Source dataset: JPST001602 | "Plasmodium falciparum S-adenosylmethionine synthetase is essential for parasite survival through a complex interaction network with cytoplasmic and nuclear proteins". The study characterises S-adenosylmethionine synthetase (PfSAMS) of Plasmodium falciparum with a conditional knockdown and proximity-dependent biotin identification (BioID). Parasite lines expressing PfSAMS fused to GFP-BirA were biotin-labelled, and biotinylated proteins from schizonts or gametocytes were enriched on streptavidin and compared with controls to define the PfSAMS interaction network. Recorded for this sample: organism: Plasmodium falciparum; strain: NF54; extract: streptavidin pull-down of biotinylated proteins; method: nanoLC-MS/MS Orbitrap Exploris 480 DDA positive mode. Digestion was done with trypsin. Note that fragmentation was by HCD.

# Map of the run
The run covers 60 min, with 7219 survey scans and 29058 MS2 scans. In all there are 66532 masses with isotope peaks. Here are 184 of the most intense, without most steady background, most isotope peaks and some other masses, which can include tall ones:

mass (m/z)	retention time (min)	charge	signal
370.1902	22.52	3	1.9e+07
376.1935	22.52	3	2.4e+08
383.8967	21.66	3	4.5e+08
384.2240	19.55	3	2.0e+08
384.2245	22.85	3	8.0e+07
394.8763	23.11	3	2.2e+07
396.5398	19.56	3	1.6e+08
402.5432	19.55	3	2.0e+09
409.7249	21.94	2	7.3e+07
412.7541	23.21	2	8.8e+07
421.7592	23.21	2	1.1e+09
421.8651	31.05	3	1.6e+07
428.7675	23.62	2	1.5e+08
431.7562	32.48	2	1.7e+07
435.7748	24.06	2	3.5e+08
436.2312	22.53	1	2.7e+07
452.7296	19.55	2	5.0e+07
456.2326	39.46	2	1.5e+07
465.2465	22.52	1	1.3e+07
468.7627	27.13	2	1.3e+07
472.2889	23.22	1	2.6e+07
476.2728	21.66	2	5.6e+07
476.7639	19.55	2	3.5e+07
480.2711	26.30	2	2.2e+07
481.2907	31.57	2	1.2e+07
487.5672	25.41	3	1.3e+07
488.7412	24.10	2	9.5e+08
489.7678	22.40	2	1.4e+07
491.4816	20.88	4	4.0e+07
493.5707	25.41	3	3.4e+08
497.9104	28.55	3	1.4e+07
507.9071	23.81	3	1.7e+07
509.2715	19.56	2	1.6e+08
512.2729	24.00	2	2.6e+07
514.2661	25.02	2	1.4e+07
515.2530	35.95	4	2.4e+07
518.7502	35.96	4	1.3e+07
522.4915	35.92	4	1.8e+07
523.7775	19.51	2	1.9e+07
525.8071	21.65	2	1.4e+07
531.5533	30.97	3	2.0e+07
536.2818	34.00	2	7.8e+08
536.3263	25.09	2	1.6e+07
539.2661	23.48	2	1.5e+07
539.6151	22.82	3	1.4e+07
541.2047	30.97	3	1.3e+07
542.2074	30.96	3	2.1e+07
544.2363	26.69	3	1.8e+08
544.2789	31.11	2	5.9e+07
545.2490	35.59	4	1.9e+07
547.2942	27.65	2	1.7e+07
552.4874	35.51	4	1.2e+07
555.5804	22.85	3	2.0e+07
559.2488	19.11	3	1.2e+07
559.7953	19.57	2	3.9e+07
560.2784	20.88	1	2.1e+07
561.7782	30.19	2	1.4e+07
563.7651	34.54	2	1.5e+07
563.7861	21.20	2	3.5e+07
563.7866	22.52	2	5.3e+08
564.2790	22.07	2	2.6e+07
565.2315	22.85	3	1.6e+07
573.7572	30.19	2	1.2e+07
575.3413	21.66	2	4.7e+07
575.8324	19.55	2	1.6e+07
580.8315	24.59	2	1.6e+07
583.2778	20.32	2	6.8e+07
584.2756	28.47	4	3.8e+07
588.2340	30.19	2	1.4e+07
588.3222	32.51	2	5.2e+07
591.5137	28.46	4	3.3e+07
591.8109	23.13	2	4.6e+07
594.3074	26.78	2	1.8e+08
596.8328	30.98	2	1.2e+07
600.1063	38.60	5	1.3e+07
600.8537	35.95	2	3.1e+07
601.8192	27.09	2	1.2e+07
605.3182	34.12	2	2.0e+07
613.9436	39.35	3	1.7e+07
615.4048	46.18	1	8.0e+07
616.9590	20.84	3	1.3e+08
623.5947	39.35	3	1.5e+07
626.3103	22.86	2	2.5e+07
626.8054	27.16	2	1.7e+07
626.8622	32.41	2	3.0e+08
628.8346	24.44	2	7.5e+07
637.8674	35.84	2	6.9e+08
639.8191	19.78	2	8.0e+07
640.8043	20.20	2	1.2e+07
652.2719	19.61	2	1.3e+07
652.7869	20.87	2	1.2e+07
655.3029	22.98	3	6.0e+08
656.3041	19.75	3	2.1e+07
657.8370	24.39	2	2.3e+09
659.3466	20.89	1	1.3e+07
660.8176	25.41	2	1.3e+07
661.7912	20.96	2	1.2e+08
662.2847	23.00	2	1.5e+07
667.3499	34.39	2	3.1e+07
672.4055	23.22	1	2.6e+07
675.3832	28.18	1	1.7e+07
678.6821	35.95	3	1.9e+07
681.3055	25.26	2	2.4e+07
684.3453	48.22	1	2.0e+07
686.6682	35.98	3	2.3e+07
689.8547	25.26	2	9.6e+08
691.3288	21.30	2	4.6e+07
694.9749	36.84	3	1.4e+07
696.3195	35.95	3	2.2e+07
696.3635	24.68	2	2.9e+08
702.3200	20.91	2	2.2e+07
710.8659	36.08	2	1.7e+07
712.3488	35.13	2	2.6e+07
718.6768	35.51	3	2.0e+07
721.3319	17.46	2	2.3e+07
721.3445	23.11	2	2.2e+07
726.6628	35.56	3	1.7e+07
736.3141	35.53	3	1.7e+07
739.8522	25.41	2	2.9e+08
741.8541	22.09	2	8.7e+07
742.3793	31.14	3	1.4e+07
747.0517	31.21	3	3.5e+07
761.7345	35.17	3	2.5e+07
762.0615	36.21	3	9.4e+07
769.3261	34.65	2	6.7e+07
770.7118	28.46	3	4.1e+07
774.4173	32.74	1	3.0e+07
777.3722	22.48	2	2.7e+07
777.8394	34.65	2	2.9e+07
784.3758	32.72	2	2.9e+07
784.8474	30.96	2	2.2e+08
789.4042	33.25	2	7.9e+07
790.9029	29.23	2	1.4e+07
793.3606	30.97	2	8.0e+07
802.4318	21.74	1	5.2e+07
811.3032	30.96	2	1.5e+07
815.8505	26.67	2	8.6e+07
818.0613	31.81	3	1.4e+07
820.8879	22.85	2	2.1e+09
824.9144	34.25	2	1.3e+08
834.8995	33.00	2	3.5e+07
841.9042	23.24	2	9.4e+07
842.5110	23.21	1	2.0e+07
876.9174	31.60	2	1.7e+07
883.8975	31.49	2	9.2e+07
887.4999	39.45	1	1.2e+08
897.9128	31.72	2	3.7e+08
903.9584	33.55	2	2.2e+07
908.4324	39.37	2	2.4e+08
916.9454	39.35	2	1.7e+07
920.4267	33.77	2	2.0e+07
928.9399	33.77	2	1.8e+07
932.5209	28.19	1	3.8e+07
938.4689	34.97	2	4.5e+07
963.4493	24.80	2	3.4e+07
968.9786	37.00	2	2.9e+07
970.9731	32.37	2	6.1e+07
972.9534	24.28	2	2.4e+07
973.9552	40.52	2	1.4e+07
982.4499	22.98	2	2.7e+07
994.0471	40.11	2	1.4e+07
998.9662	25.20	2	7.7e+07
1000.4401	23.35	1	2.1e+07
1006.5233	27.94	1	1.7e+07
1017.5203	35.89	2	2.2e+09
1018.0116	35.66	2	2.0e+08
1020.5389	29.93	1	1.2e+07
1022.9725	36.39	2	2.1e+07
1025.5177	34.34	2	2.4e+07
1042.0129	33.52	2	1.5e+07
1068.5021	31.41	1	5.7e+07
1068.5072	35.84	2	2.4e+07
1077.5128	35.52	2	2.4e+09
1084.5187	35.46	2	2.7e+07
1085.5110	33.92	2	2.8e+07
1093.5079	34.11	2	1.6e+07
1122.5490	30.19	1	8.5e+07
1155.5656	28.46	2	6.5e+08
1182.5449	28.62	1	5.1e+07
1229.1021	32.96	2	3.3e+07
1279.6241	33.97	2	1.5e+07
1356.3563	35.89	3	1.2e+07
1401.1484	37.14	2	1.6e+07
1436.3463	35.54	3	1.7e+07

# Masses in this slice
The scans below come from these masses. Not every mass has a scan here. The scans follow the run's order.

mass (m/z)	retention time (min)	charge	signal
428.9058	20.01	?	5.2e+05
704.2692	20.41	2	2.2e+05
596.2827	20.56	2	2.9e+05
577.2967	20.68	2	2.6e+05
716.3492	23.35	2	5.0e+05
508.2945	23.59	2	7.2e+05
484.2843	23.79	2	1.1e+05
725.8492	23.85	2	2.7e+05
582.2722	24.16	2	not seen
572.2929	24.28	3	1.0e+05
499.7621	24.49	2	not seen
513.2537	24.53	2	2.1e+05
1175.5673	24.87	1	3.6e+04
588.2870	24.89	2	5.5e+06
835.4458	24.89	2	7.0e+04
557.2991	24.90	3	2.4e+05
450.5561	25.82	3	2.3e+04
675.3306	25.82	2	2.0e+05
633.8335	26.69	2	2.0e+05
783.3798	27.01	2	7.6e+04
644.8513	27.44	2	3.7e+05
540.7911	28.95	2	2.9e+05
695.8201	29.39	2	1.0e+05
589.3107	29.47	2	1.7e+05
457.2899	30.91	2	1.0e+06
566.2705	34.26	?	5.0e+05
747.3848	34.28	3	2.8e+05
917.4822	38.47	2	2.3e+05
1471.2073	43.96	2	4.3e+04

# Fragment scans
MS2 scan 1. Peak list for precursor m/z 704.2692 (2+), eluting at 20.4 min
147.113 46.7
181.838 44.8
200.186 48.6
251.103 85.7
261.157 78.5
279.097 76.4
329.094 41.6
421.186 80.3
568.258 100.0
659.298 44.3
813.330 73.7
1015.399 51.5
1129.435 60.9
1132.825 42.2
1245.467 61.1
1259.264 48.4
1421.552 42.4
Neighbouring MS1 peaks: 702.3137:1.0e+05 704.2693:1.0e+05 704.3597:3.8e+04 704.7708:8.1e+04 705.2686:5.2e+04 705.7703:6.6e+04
Assignment: YDNSDNMFC(+57.02)NK, 99%
Peak labels: 147.113: y1+, 251.103: a2+, 261.157: y2+, 279.097: b2+, 421.186: y3+, 568.258: y4+, 813.330: y6+, 1015.399: y8+, 1129.435: y9+

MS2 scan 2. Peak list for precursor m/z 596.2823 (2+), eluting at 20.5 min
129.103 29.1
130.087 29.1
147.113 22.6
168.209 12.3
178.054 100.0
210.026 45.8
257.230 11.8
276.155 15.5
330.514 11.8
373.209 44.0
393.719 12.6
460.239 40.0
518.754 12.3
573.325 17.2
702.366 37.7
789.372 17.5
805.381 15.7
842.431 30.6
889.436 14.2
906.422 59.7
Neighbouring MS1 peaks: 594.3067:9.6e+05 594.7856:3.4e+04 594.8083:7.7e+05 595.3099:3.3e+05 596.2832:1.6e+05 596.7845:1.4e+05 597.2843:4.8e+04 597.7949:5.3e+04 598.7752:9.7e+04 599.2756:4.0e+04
Assignment: GDLGM(+15.99)EISPEK, 99%
Peak labels: 129.103: y1-H2O+, 130.087: y1-NH3+, 147.113: y1+, 276.155: y2+, 373.209: y3+, 460.239: y4+, 573.325: y5+, 702.366: y6+, 842.431: y8-CH4SO+, 906.422: y8+

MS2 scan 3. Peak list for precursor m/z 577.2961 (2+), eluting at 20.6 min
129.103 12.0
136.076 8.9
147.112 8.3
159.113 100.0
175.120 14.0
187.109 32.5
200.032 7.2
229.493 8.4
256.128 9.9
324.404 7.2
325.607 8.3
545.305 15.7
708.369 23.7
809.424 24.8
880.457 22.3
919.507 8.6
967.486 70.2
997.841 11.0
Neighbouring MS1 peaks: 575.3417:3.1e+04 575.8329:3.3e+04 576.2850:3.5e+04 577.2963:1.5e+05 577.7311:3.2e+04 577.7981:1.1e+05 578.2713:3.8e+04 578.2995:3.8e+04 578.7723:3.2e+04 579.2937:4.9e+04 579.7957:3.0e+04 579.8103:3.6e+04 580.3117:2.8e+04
Assignment: SVSATYELQR, 99%
Peak labels: 136.076: Imm-Y, 159.113: a2+, 175.120: y1+, 187.109: b2+, 256.128: b3-H2O+, 545.305: y4+, 708.369: y5+, 809.424: y6+, 880.457: y7+, 967.486: y8+

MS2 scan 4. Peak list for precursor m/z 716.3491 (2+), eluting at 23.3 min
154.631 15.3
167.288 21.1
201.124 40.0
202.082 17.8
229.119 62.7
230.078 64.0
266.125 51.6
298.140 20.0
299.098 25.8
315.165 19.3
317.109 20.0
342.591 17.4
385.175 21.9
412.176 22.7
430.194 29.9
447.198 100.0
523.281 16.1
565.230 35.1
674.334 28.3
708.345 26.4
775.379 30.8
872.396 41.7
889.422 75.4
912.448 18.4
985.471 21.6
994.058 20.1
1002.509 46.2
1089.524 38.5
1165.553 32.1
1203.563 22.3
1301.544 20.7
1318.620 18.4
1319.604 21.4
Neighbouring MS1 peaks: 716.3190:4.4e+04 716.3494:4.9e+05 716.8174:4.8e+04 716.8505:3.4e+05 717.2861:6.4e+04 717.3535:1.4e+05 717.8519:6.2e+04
Assignment: IDNSLNTNIHQY, 99%
Peak labels: 201.124: a2+, 202.082: int(NS), 229.119: b2+, 230.078: int(DN), 266.125: int(HQ), 299.098: int(DNS-H2O), 315.165: a3+, 317.109: int(DNS), 412.176: b4-H2O+, 430.194: b4+, 447.198: y3+, 674.334: y5+, 775.379: y6+, 872.396: b8+, 889.422: y7+, 985.471: y8-NH3+, 1002.509: y8+, 1089.524: y9+, 1203.563: y10+, 1318.620: y11+

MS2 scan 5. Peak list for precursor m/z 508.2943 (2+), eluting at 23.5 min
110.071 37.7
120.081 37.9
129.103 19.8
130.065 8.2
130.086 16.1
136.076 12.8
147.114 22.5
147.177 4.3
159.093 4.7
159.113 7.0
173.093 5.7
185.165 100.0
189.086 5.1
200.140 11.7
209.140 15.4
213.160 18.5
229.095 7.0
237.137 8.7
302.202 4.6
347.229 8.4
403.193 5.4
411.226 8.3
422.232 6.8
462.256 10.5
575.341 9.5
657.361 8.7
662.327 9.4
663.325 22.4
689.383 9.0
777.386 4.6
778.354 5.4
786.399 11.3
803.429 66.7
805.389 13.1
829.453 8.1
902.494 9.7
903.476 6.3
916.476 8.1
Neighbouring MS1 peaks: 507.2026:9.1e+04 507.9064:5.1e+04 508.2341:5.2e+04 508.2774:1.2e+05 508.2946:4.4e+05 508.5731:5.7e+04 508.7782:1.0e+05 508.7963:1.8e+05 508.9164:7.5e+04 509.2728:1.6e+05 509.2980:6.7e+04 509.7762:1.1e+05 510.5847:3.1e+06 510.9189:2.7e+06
Assignment: LVNNLDSIK, 99%
Peak labels: 129.103: y1-H2O+, 130.086: y1-NH3+, 147.114: y1+, 185.165: a2+, 213.160: b2+, 229.095: int(NN), 347.229: y3+, 462.256: y4+, 575.341: y5+, 689.383: y6+, 786.399: y7-NH3+, 803.429: y7+, 902.494: y8+
Likely also present: VSTAFVYTK/2 at m/z 508.28, with 411.226: y3+, 657.361: y5+, 829.453: y7+, 916.476: y8+

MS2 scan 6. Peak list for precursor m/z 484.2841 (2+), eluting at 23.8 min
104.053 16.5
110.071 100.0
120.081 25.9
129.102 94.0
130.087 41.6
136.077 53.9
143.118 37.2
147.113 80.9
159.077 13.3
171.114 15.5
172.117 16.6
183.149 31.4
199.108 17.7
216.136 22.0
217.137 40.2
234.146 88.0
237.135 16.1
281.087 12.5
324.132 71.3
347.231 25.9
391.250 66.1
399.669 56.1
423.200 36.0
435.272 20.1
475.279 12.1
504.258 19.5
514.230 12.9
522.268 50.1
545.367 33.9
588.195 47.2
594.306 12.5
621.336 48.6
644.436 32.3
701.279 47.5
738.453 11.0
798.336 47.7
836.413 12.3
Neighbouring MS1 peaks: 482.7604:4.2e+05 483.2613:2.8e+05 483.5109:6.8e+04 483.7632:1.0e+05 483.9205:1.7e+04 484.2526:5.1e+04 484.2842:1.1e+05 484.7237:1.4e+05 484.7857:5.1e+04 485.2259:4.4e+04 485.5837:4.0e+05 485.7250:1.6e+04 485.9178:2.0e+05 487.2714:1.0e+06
Assignment: ADHVVVISK, 99%
Peak labels: 110.071: Imm-H, 129.102: y1-H2O+, 130.087: y1-NH3+, 147.113: y1+, 159.077: a2+, 216.136: y2-H2O+, 234.146: y2+, 237.135: int(HV), 324.132: b3+, 347.231: y3+, 391.250: y7++, 423.200: b4+, 435.272: int(HVVV), 475.279: precursor-H2O++, 504.258: b5-H2O+, 522.268: b5+, 545.367: y5+, 621.336: b6+, 644.436: y6+

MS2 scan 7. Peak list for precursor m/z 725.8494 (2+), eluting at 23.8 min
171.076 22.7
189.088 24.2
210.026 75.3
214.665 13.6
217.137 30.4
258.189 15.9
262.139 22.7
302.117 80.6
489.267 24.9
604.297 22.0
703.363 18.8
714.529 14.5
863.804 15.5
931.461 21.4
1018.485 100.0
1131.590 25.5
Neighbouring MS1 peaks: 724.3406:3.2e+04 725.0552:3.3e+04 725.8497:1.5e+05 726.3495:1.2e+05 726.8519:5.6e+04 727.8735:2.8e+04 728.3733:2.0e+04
Assignment: STMLSNNVDNLDK, 99%
Peak labels: 171.076: b2-H2O+, 189.088: b2+, 262.139: y2+, 302.117: b3-H2O+, 489.267: y4+, 604.297: y5+, 703.363: y6+, 931.461: y8+, 1018.485: y9+

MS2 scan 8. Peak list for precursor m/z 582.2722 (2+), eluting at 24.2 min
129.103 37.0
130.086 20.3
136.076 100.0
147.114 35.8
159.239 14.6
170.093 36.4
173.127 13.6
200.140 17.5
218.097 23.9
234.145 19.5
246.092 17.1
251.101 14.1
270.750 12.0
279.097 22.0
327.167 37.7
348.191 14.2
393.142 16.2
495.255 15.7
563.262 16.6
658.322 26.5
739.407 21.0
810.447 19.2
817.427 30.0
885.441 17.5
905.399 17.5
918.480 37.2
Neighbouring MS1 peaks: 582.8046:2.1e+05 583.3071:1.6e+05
Assignment: YDNLYFNSK, 99%
Peak labels: 129.103: y1-H2O+, 130.086: y1-NH3+, 136.076: Imm-Y, 147.114: y1+, 234.145: y2+, 251.101: a2+, 279.097: b2+, 348.191: y3+, 393.142: b3+, 495.255: y4+, 658.322: y5+, 885.441: y7+

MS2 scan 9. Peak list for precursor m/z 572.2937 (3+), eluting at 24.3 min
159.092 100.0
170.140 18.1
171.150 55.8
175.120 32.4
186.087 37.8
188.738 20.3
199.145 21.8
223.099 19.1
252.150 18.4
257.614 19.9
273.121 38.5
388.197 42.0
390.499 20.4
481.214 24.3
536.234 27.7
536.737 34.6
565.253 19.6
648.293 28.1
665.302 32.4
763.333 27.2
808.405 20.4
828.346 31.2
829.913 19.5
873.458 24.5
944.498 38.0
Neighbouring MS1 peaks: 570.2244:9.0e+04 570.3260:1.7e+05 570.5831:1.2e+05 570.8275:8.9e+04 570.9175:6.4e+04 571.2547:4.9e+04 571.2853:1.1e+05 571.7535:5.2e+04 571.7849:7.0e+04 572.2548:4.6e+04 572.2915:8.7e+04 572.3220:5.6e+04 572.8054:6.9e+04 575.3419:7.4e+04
Assignment: not identified

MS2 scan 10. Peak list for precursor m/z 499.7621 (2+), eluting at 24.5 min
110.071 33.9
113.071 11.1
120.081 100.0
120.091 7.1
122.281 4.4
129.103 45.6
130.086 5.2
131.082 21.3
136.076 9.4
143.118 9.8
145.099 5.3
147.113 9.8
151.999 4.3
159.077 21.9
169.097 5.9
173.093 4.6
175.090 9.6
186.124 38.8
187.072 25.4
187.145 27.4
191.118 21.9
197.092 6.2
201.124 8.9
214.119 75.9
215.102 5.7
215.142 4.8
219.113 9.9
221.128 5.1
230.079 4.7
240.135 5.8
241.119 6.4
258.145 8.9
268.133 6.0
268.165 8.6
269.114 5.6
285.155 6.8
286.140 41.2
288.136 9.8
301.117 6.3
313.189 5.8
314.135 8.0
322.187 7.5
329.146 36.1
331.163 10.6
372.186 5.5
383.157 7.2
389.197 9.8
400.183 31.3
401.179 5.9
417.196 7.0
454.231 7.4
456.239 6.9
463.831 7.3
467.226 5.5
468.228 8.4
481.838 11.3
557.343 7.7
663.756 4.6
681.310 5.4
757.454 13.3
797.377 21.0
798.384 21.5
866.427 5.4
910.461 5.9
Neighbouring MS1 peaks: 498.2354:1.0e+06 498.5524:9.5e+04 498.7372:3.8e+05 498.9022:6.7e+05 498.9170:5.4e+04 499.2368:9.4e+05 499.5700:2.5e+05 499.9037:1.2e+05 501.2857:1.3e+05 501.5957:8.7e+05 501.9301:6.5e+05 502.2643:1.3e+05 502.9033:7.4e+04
Assignment: none found

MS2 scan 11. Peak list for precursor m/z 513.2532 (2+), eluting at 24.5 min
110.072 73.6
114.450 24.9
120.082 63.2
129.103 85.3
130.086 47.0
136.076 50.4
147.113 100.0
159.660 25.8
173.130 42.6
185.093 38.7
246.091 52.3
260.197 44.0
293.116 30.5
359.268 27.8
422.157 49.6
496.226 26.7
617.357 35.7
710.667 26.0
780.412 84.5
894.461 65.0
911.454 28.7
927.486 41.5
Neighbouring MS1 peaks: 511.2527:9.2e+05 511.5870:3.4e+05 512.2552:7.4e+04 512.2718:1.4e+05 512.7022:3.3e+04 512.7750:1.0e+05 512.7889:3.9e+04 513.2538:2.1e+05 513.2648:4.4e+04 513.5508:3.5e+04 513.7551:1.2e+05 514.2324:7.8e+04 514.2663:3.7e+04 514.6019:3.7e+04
Assignment: MNYEEVIK, 99%
Peak labels: 129.103: y1-H2O+, 130.086: y1-NH3+, 136.076: Imm-Y, 147.113: y1+, 246.091: b2+, 260.197: y2+, 293.116: int(YE), 359.268: y3+, 422.157: int(YEE), 617.357: y5+, 780.412: y6+, 894.461: y7+

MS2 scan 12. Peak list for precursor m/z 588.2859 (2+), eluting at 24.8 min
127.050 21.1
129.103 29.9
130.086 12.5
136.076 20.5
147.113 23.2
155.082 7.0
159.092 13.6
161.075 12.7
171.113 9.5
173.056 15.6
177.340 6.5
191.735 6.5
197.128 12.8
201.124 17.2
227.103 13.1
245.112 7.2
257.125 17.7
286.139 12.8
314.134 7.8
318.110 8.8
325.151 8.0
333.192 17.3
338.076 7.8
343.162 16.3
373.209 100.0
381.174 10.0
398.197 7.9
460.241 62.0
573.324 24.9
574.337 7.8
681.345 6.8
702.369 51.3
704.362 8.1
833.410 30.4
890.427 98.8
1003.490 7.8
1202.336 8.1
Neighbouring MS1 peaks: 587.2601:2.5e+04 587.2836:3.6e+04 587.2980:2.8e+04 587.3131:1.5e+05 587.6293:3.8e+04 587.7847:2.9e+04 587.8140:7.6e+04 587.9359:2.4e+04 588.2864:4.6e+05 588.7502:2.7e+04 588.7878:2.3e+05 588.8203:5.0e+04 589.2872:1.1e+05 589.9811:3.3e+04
Against scan 2, this peptide measures about 15.99 Da lighter. Shared peaks include scan 2's y1+, y3+, y4+, y5+ and y6+. Shifted by that mass: that scan's y8+ to 890.427.
Assignment: GDLGMEISPEK, 99%
Peak labels: 129.103: y1-H2O+, 130.086: y1-NH3+, 147.113: y1+, 171.113: int(LG), 173.056: b2+, 201.124: int(IS), 227.103: int(PE), 286.139: b3+, 314.134: int(SPE), 318.110: int(GME), 325.151: b4-H2O+, 343.162: b4+, 373.209: y3+, 460.241: y4+, 573.324: y5+, 702.369: y6+, 833.410: y7+, 890.427: y8+

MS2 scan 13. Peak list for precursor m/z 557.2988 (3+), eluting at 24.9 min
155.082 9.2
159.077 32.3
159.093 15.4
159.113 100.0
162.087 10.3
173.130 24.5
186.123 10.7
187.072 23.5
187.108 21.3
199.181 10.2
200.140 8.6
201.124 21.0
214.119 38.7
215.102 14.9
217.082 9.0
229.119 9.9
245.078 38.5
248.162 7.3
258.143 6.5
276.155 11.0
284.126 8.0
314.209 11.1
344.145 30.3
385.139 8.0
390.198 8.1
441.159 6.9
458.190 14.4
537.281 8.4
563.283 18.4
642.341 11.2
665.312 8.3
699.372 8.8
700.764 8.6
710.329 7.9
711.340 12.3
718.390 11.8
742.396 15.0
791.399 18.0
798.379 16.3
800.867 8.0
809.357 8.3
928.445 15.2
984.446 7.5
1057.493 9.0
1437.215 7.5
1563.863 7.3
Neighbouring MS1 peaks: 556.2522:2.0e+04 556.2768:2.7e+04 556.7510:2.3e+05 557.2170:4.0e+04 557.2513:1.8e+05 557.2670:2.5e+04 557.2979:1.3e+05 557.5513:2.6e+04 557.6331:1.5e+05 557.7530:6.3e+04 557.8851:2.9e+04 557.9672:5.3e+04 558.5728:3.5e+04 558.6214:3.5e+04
Assignment: SVSIILEHSENVNTK, 90%
Peak labels: 159.113: a2+, 187.108: b2+, 248.162: y2+, 314.209: int(SII), 642.341: y11++, 742.396: y13++, 791.399: y7+, 928.445: y8+, 1057.493: y9+

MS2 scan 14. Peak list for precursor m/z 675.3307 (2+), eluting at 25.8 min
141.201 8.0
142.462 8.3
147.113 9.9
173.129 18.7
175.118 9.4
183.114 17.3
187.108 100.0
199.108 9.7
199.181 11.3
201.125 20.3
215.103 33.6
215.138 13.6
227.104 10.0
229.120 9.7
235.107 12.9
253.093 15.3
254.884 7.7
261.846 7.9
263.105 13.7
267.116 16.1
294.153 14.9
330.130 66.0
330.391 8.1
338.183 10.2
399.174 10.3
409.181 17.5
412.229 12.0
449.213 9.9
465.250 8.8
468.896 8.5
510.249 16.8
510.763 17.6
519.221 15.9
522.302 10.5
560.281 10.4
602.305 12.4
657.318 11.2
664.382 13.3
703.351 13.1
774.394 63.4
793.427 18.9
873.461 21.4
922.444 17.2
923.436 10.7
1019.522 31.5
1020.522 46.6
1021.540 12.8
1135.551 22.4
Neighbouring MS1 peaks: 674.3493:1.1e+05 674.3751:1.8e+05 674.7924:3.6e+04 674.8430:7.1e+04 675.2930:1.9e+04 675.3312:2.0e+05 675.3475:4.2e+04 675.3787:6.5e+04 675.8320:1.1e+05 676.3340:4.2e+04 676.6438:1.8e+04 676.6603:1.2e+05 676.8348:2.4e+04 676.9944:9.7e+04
Assignment: DVDFVATHNFGK, 99%
Peak labels: 147.113: y1+, 187.108: a2+, 215.103: b2+, 235.107: int(DF-CO), 263.105: int(DF), 330.130: b3+, 465.250: y4+, 510.763: y9++, 602.305: y5+, 703.351: y6+, 774.394: y7+, 873.461: y8+, 1020.522: y9+, 1135.551: y10+

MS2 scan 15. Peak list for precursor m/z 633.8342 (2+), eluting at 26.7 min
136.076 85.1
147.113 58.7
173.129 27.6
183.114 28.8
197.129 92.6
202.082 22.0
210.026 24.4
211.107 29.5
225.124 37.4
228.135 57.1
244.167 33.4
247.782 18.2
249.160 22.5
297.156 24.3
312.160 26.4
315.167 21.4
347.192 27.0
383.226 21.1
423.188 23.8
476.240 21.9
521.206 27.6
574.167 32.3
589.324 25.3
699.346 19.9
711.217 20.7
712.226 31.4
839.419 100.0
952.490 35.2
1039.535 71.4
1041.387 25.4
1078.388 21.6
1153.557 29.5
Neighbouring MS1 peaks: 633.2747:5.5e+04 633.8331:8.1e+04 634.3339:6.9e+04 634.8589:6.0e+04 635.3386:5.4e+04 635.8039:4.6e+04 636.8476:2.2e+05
Assignment: LNSISYLEAEK, 99%
Peak labels: 136.076: Imm-Y, 147.113: y1+, 202.082: int(NS), 211.107: b2-NH3+, 228.135: b2+, 297.156: b3-H2O+, 315.167: b3+, 347.192: y3+, 476.240: y4+, 589.324: y5+, 839.419: y7+, 952.490: y8+, 1039.535: y9+, 1153.557: y10+

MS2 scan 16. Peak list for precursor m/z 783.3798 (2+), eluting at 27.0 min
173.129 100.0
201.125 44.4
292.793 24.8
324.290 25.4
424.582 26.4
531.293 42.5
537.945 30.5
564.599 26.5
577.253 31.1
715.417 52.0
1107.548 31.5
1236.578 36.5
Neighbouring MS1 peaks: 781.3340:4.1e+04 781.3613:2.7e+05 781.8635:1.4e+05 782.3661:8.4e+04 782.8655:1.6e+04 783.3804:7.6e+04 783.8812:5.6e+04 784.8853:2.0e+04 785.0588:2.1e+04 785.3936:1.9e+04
Assignment: SLEENDYAINIER, 90%
Peak labels: 173.129: a2+, 201.125: b2+, 531.293: y4+, 715.417: y6+, 1107.548: y9+, 1236.578: y10+

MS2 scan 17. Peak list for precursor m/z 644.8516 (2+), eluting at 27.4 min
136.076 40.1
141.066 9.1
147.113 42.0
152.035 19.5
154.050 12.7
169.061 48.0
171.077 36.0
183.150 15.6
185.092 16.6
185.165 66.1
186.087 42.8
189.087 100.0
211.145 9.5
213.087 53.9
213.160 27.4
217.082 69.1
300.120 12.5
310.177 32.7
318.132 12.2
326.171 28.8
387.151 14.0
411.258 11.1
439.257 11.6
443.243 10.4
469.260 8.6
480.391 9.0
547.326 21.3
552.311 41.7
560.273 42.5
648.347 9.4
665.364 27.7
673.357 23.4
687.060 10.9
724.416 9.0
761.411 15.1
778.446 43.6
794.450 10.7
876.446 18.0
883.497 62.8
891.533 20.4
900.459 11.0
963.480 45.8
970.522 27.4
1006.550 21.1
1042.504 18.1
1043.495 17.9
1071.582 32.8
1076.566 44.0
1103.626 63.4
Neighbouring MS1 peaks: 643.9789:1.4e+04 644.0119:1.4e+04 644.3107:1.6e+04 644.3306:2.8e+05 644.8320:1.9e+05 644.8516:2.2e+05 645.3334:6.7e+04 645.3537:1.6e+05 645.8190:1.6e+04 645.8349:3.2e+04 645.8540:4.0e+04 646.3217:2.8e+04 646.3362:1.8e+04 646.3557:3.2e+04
Assignment: GQPDIIQQVYK, 99%
Peak labels: 136.076: Imm-Y, 147.113: y1+, 169.061: b2-NH3+, 186.087: b2+, 310.177: y2+, 326.171: int(PDI), 439.257: int(PDII), 552.311: y9++, 665.364: y5+, 761.411: y6-NH3+, 778.446: y6+, 891.533: y7+, 1006.550: y8+, 1103.626: y9+

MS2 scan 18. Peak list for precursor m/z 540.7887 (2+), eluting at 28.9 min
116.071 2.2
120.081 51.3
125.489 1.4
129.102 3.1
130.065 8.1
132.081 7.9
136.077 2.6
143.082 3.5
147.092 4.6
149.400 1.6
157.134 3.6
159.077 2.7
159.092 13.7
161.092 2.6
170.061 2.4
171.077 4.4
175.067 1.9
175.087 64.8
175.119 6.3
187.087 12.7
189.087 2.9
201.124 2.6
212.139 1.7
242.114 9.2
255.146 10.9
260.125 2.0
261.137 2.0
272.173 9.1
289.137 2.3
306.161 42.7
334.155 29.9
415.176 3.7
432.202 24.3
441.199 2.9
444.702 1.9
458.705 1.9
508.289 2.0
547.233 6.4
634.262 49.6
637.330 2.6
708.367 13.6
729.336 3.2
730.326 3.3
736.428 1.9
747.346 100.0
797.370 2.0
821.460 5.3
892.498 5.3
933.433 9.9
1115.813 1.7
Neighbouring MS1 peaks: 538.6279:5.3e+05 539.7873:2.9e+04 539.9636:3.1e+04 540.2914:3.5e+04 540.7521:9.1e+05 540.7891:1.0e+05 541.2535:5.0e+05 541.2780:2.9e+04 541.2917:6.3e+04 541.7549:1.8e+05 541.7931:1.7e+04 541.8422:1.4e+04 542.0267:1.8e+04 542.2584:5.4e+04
Assignment: STAIAEVFSR, 90%
Peak labels: 120.081: Imm-F, 161.092: a2+, 171.077: b2-H2O+, 175.119: y1+, 189.087: b2+, 242.114: b3-H2O+, 260.125: b3+, 508.289: y4+, 637.330: y5+, 708.367: y6+, 821.460: y7+, 892.498: y8+

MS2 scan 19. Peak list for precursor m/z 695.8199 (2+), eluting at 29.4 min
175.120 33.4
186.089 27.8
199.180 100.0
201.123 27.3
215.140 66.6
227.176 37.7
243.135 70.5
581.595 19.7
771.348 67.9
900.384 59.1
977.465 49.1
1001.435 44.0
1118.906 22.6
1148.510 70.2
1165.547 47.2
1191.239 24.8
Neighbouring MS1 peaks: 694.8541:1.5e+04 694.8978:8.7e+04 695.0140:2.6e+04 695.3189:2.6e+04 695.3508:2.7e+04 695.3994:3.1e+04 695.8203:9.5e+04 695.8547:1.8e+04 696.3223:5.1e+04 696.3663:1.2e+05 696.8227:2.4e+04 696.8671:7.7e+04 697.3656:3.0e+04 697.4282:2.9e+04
Assignment: LEFTEGYNFDR, 99%
Peak labels: 175.120: y1+, 215.140: a2+, 243.135: b2+, 771.348: y6+, 900.384: y7+, 1001.435: y8+, 1148.510: y9+

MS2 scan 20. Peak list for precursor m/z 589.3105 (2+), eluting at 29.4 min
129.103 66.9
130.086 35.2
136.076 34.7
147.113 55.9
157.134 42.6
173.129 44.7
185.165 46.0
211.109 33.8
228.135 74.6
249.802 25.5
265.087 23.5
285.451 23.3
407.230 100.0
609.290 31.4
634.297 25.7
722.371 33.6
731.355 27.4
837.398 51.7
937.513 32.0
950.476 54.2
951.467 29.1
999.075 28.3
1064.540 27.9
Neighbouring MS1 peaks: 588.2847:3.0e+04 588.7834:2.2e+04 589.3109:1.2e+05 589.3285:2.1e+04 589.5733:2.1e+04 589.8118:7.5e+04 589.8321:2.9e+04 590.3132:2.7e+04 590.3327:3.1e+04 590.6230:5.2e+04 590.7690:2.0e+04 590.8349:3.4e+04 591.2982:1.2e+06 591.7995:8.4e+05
Assignment: INLDISDPYK, 99%
Peak labels: 129.103: y1-H2O+, 130.086: y1-NH3+, 136.076: Imm-Y, 147.113: y1+, 211.109: b2-NH3+, 228.135: b2+, 407.230: y3+, 609.290: y5+, 722.371: y6+, 837.398: y7+, 950.476: y8+, 1064.540: y9+

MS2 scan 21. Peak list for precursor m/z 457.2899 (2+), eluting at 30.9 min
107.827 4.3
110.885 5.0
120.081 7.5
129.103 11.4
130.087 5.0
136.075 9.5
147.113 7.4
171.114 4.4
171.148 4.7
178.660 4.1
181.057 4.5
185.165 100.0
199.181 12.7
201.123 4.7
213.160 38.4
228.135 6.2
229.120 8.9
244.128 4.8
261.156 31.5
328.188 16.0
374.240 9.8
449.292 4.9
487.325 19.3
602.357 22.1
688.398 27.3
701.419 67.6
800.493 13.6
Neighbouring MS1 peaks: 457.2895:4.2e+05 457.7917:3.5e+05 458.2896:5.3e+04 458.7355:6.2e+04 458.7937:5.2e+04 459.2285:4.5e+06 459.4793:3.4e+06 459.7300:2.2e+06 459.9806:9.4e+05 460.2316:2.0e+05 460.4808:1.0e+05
Assignment: LVVDILNK, 99%
Peak labels: 129.103: y1-H2O+, 130.087: y1-NH3+, 147.113: y1+, 185.165: a2+, 201.123: int(DI-CO), 213.160: b2+, 228.135: int(LN), 229.120: int(DI), 244.128: y2-NH3+, 261.156: y2+, 328.188: int(VDI), 374.240: y3+, 487.325: y4+, 602.357: y5+, 701.419: y6+, 800.493: y7+

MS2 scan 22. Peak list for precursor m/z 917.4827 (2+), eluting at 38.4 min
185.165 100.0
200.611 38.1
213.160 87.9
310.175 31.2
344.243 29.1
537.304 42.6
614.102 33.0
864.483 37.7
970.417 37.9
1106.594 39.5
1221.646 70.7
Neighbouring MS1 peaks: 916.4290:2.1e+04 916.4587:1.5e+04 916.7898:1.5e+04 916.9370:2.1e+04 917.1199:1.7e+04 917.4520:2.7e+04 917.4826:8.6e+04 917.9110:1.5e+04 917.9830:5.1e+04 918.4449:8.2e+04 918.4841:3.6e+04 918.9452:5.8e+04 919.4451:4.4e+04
Assignment: VLEDGVDEIDLVINYK, 90%
Peak labels: 185.165: a2+, 213.160: b2+, 310.175: y2+, 537.304: y4+, 864.483: y7+, 1106.594: y9+, 1221.646: y10+

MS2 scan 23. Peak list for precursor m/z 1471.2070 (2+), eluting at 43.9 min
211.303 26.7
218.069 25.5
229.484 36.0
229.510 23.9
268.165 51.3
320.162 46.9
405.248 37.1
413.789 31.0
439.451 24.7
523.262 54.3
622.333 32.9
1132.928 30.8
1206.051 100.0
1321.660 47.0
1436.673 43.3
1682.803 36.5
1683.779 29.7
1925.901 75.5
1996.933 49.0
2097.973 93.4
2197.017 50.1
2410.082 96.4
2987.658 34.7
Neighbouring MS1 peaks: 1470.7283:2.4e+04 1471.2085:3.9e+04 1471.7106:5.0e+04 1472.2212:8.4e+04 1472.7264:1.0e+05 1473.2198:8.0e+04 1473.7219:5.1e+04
Assignment: none found

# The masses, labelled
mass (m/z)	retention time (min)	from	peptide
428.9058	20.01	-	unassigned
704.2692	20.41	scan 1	YDNSDNMFC(+57.02)NK
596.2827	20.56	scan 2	GDLGM(+15.99)EISPEK
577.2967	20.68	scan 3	SVSATYELQR
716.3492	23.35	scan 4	IDNSLNTNIHQY
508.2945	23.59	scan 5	LVNNLDSIK
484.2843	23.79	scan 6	ADHVVVISK
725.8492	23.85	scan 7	STMLSNNVDNLDK
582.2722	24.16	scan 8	YDNLYFNSK
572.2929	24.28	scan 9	unassigned
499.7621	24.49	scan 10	unassigned
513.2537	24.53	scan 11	MNYEEVIK
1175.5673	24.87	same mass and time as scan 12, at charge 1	GDLGMEISPEK
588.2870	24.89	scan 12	GDLGMEISPEK
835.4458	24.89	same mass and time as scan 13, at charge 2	SVSIILEHSENVNTK
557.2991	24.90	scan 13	SVSIILEHSENVNTK
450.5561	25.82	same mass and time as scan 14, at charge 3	DVDFVATHNFGK
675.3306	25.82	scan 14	DVDFVATHNFGK
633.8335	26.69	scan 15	LNSISYLEAEK
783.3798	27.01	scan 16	SLEENDYAINIER
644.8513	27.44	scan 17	GQPDIIQQVYK
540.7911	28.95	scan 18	STAIAEVFSR
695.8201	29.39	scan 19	LEFTEGYNFDR
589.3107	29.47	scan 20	INLDISDPYK
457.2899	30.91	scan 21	LVVDILNK
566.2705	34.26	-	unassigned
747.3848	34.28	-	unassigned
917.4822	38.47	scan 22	VLEDGVDEIDLVINYK
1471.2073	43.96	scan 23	unassigned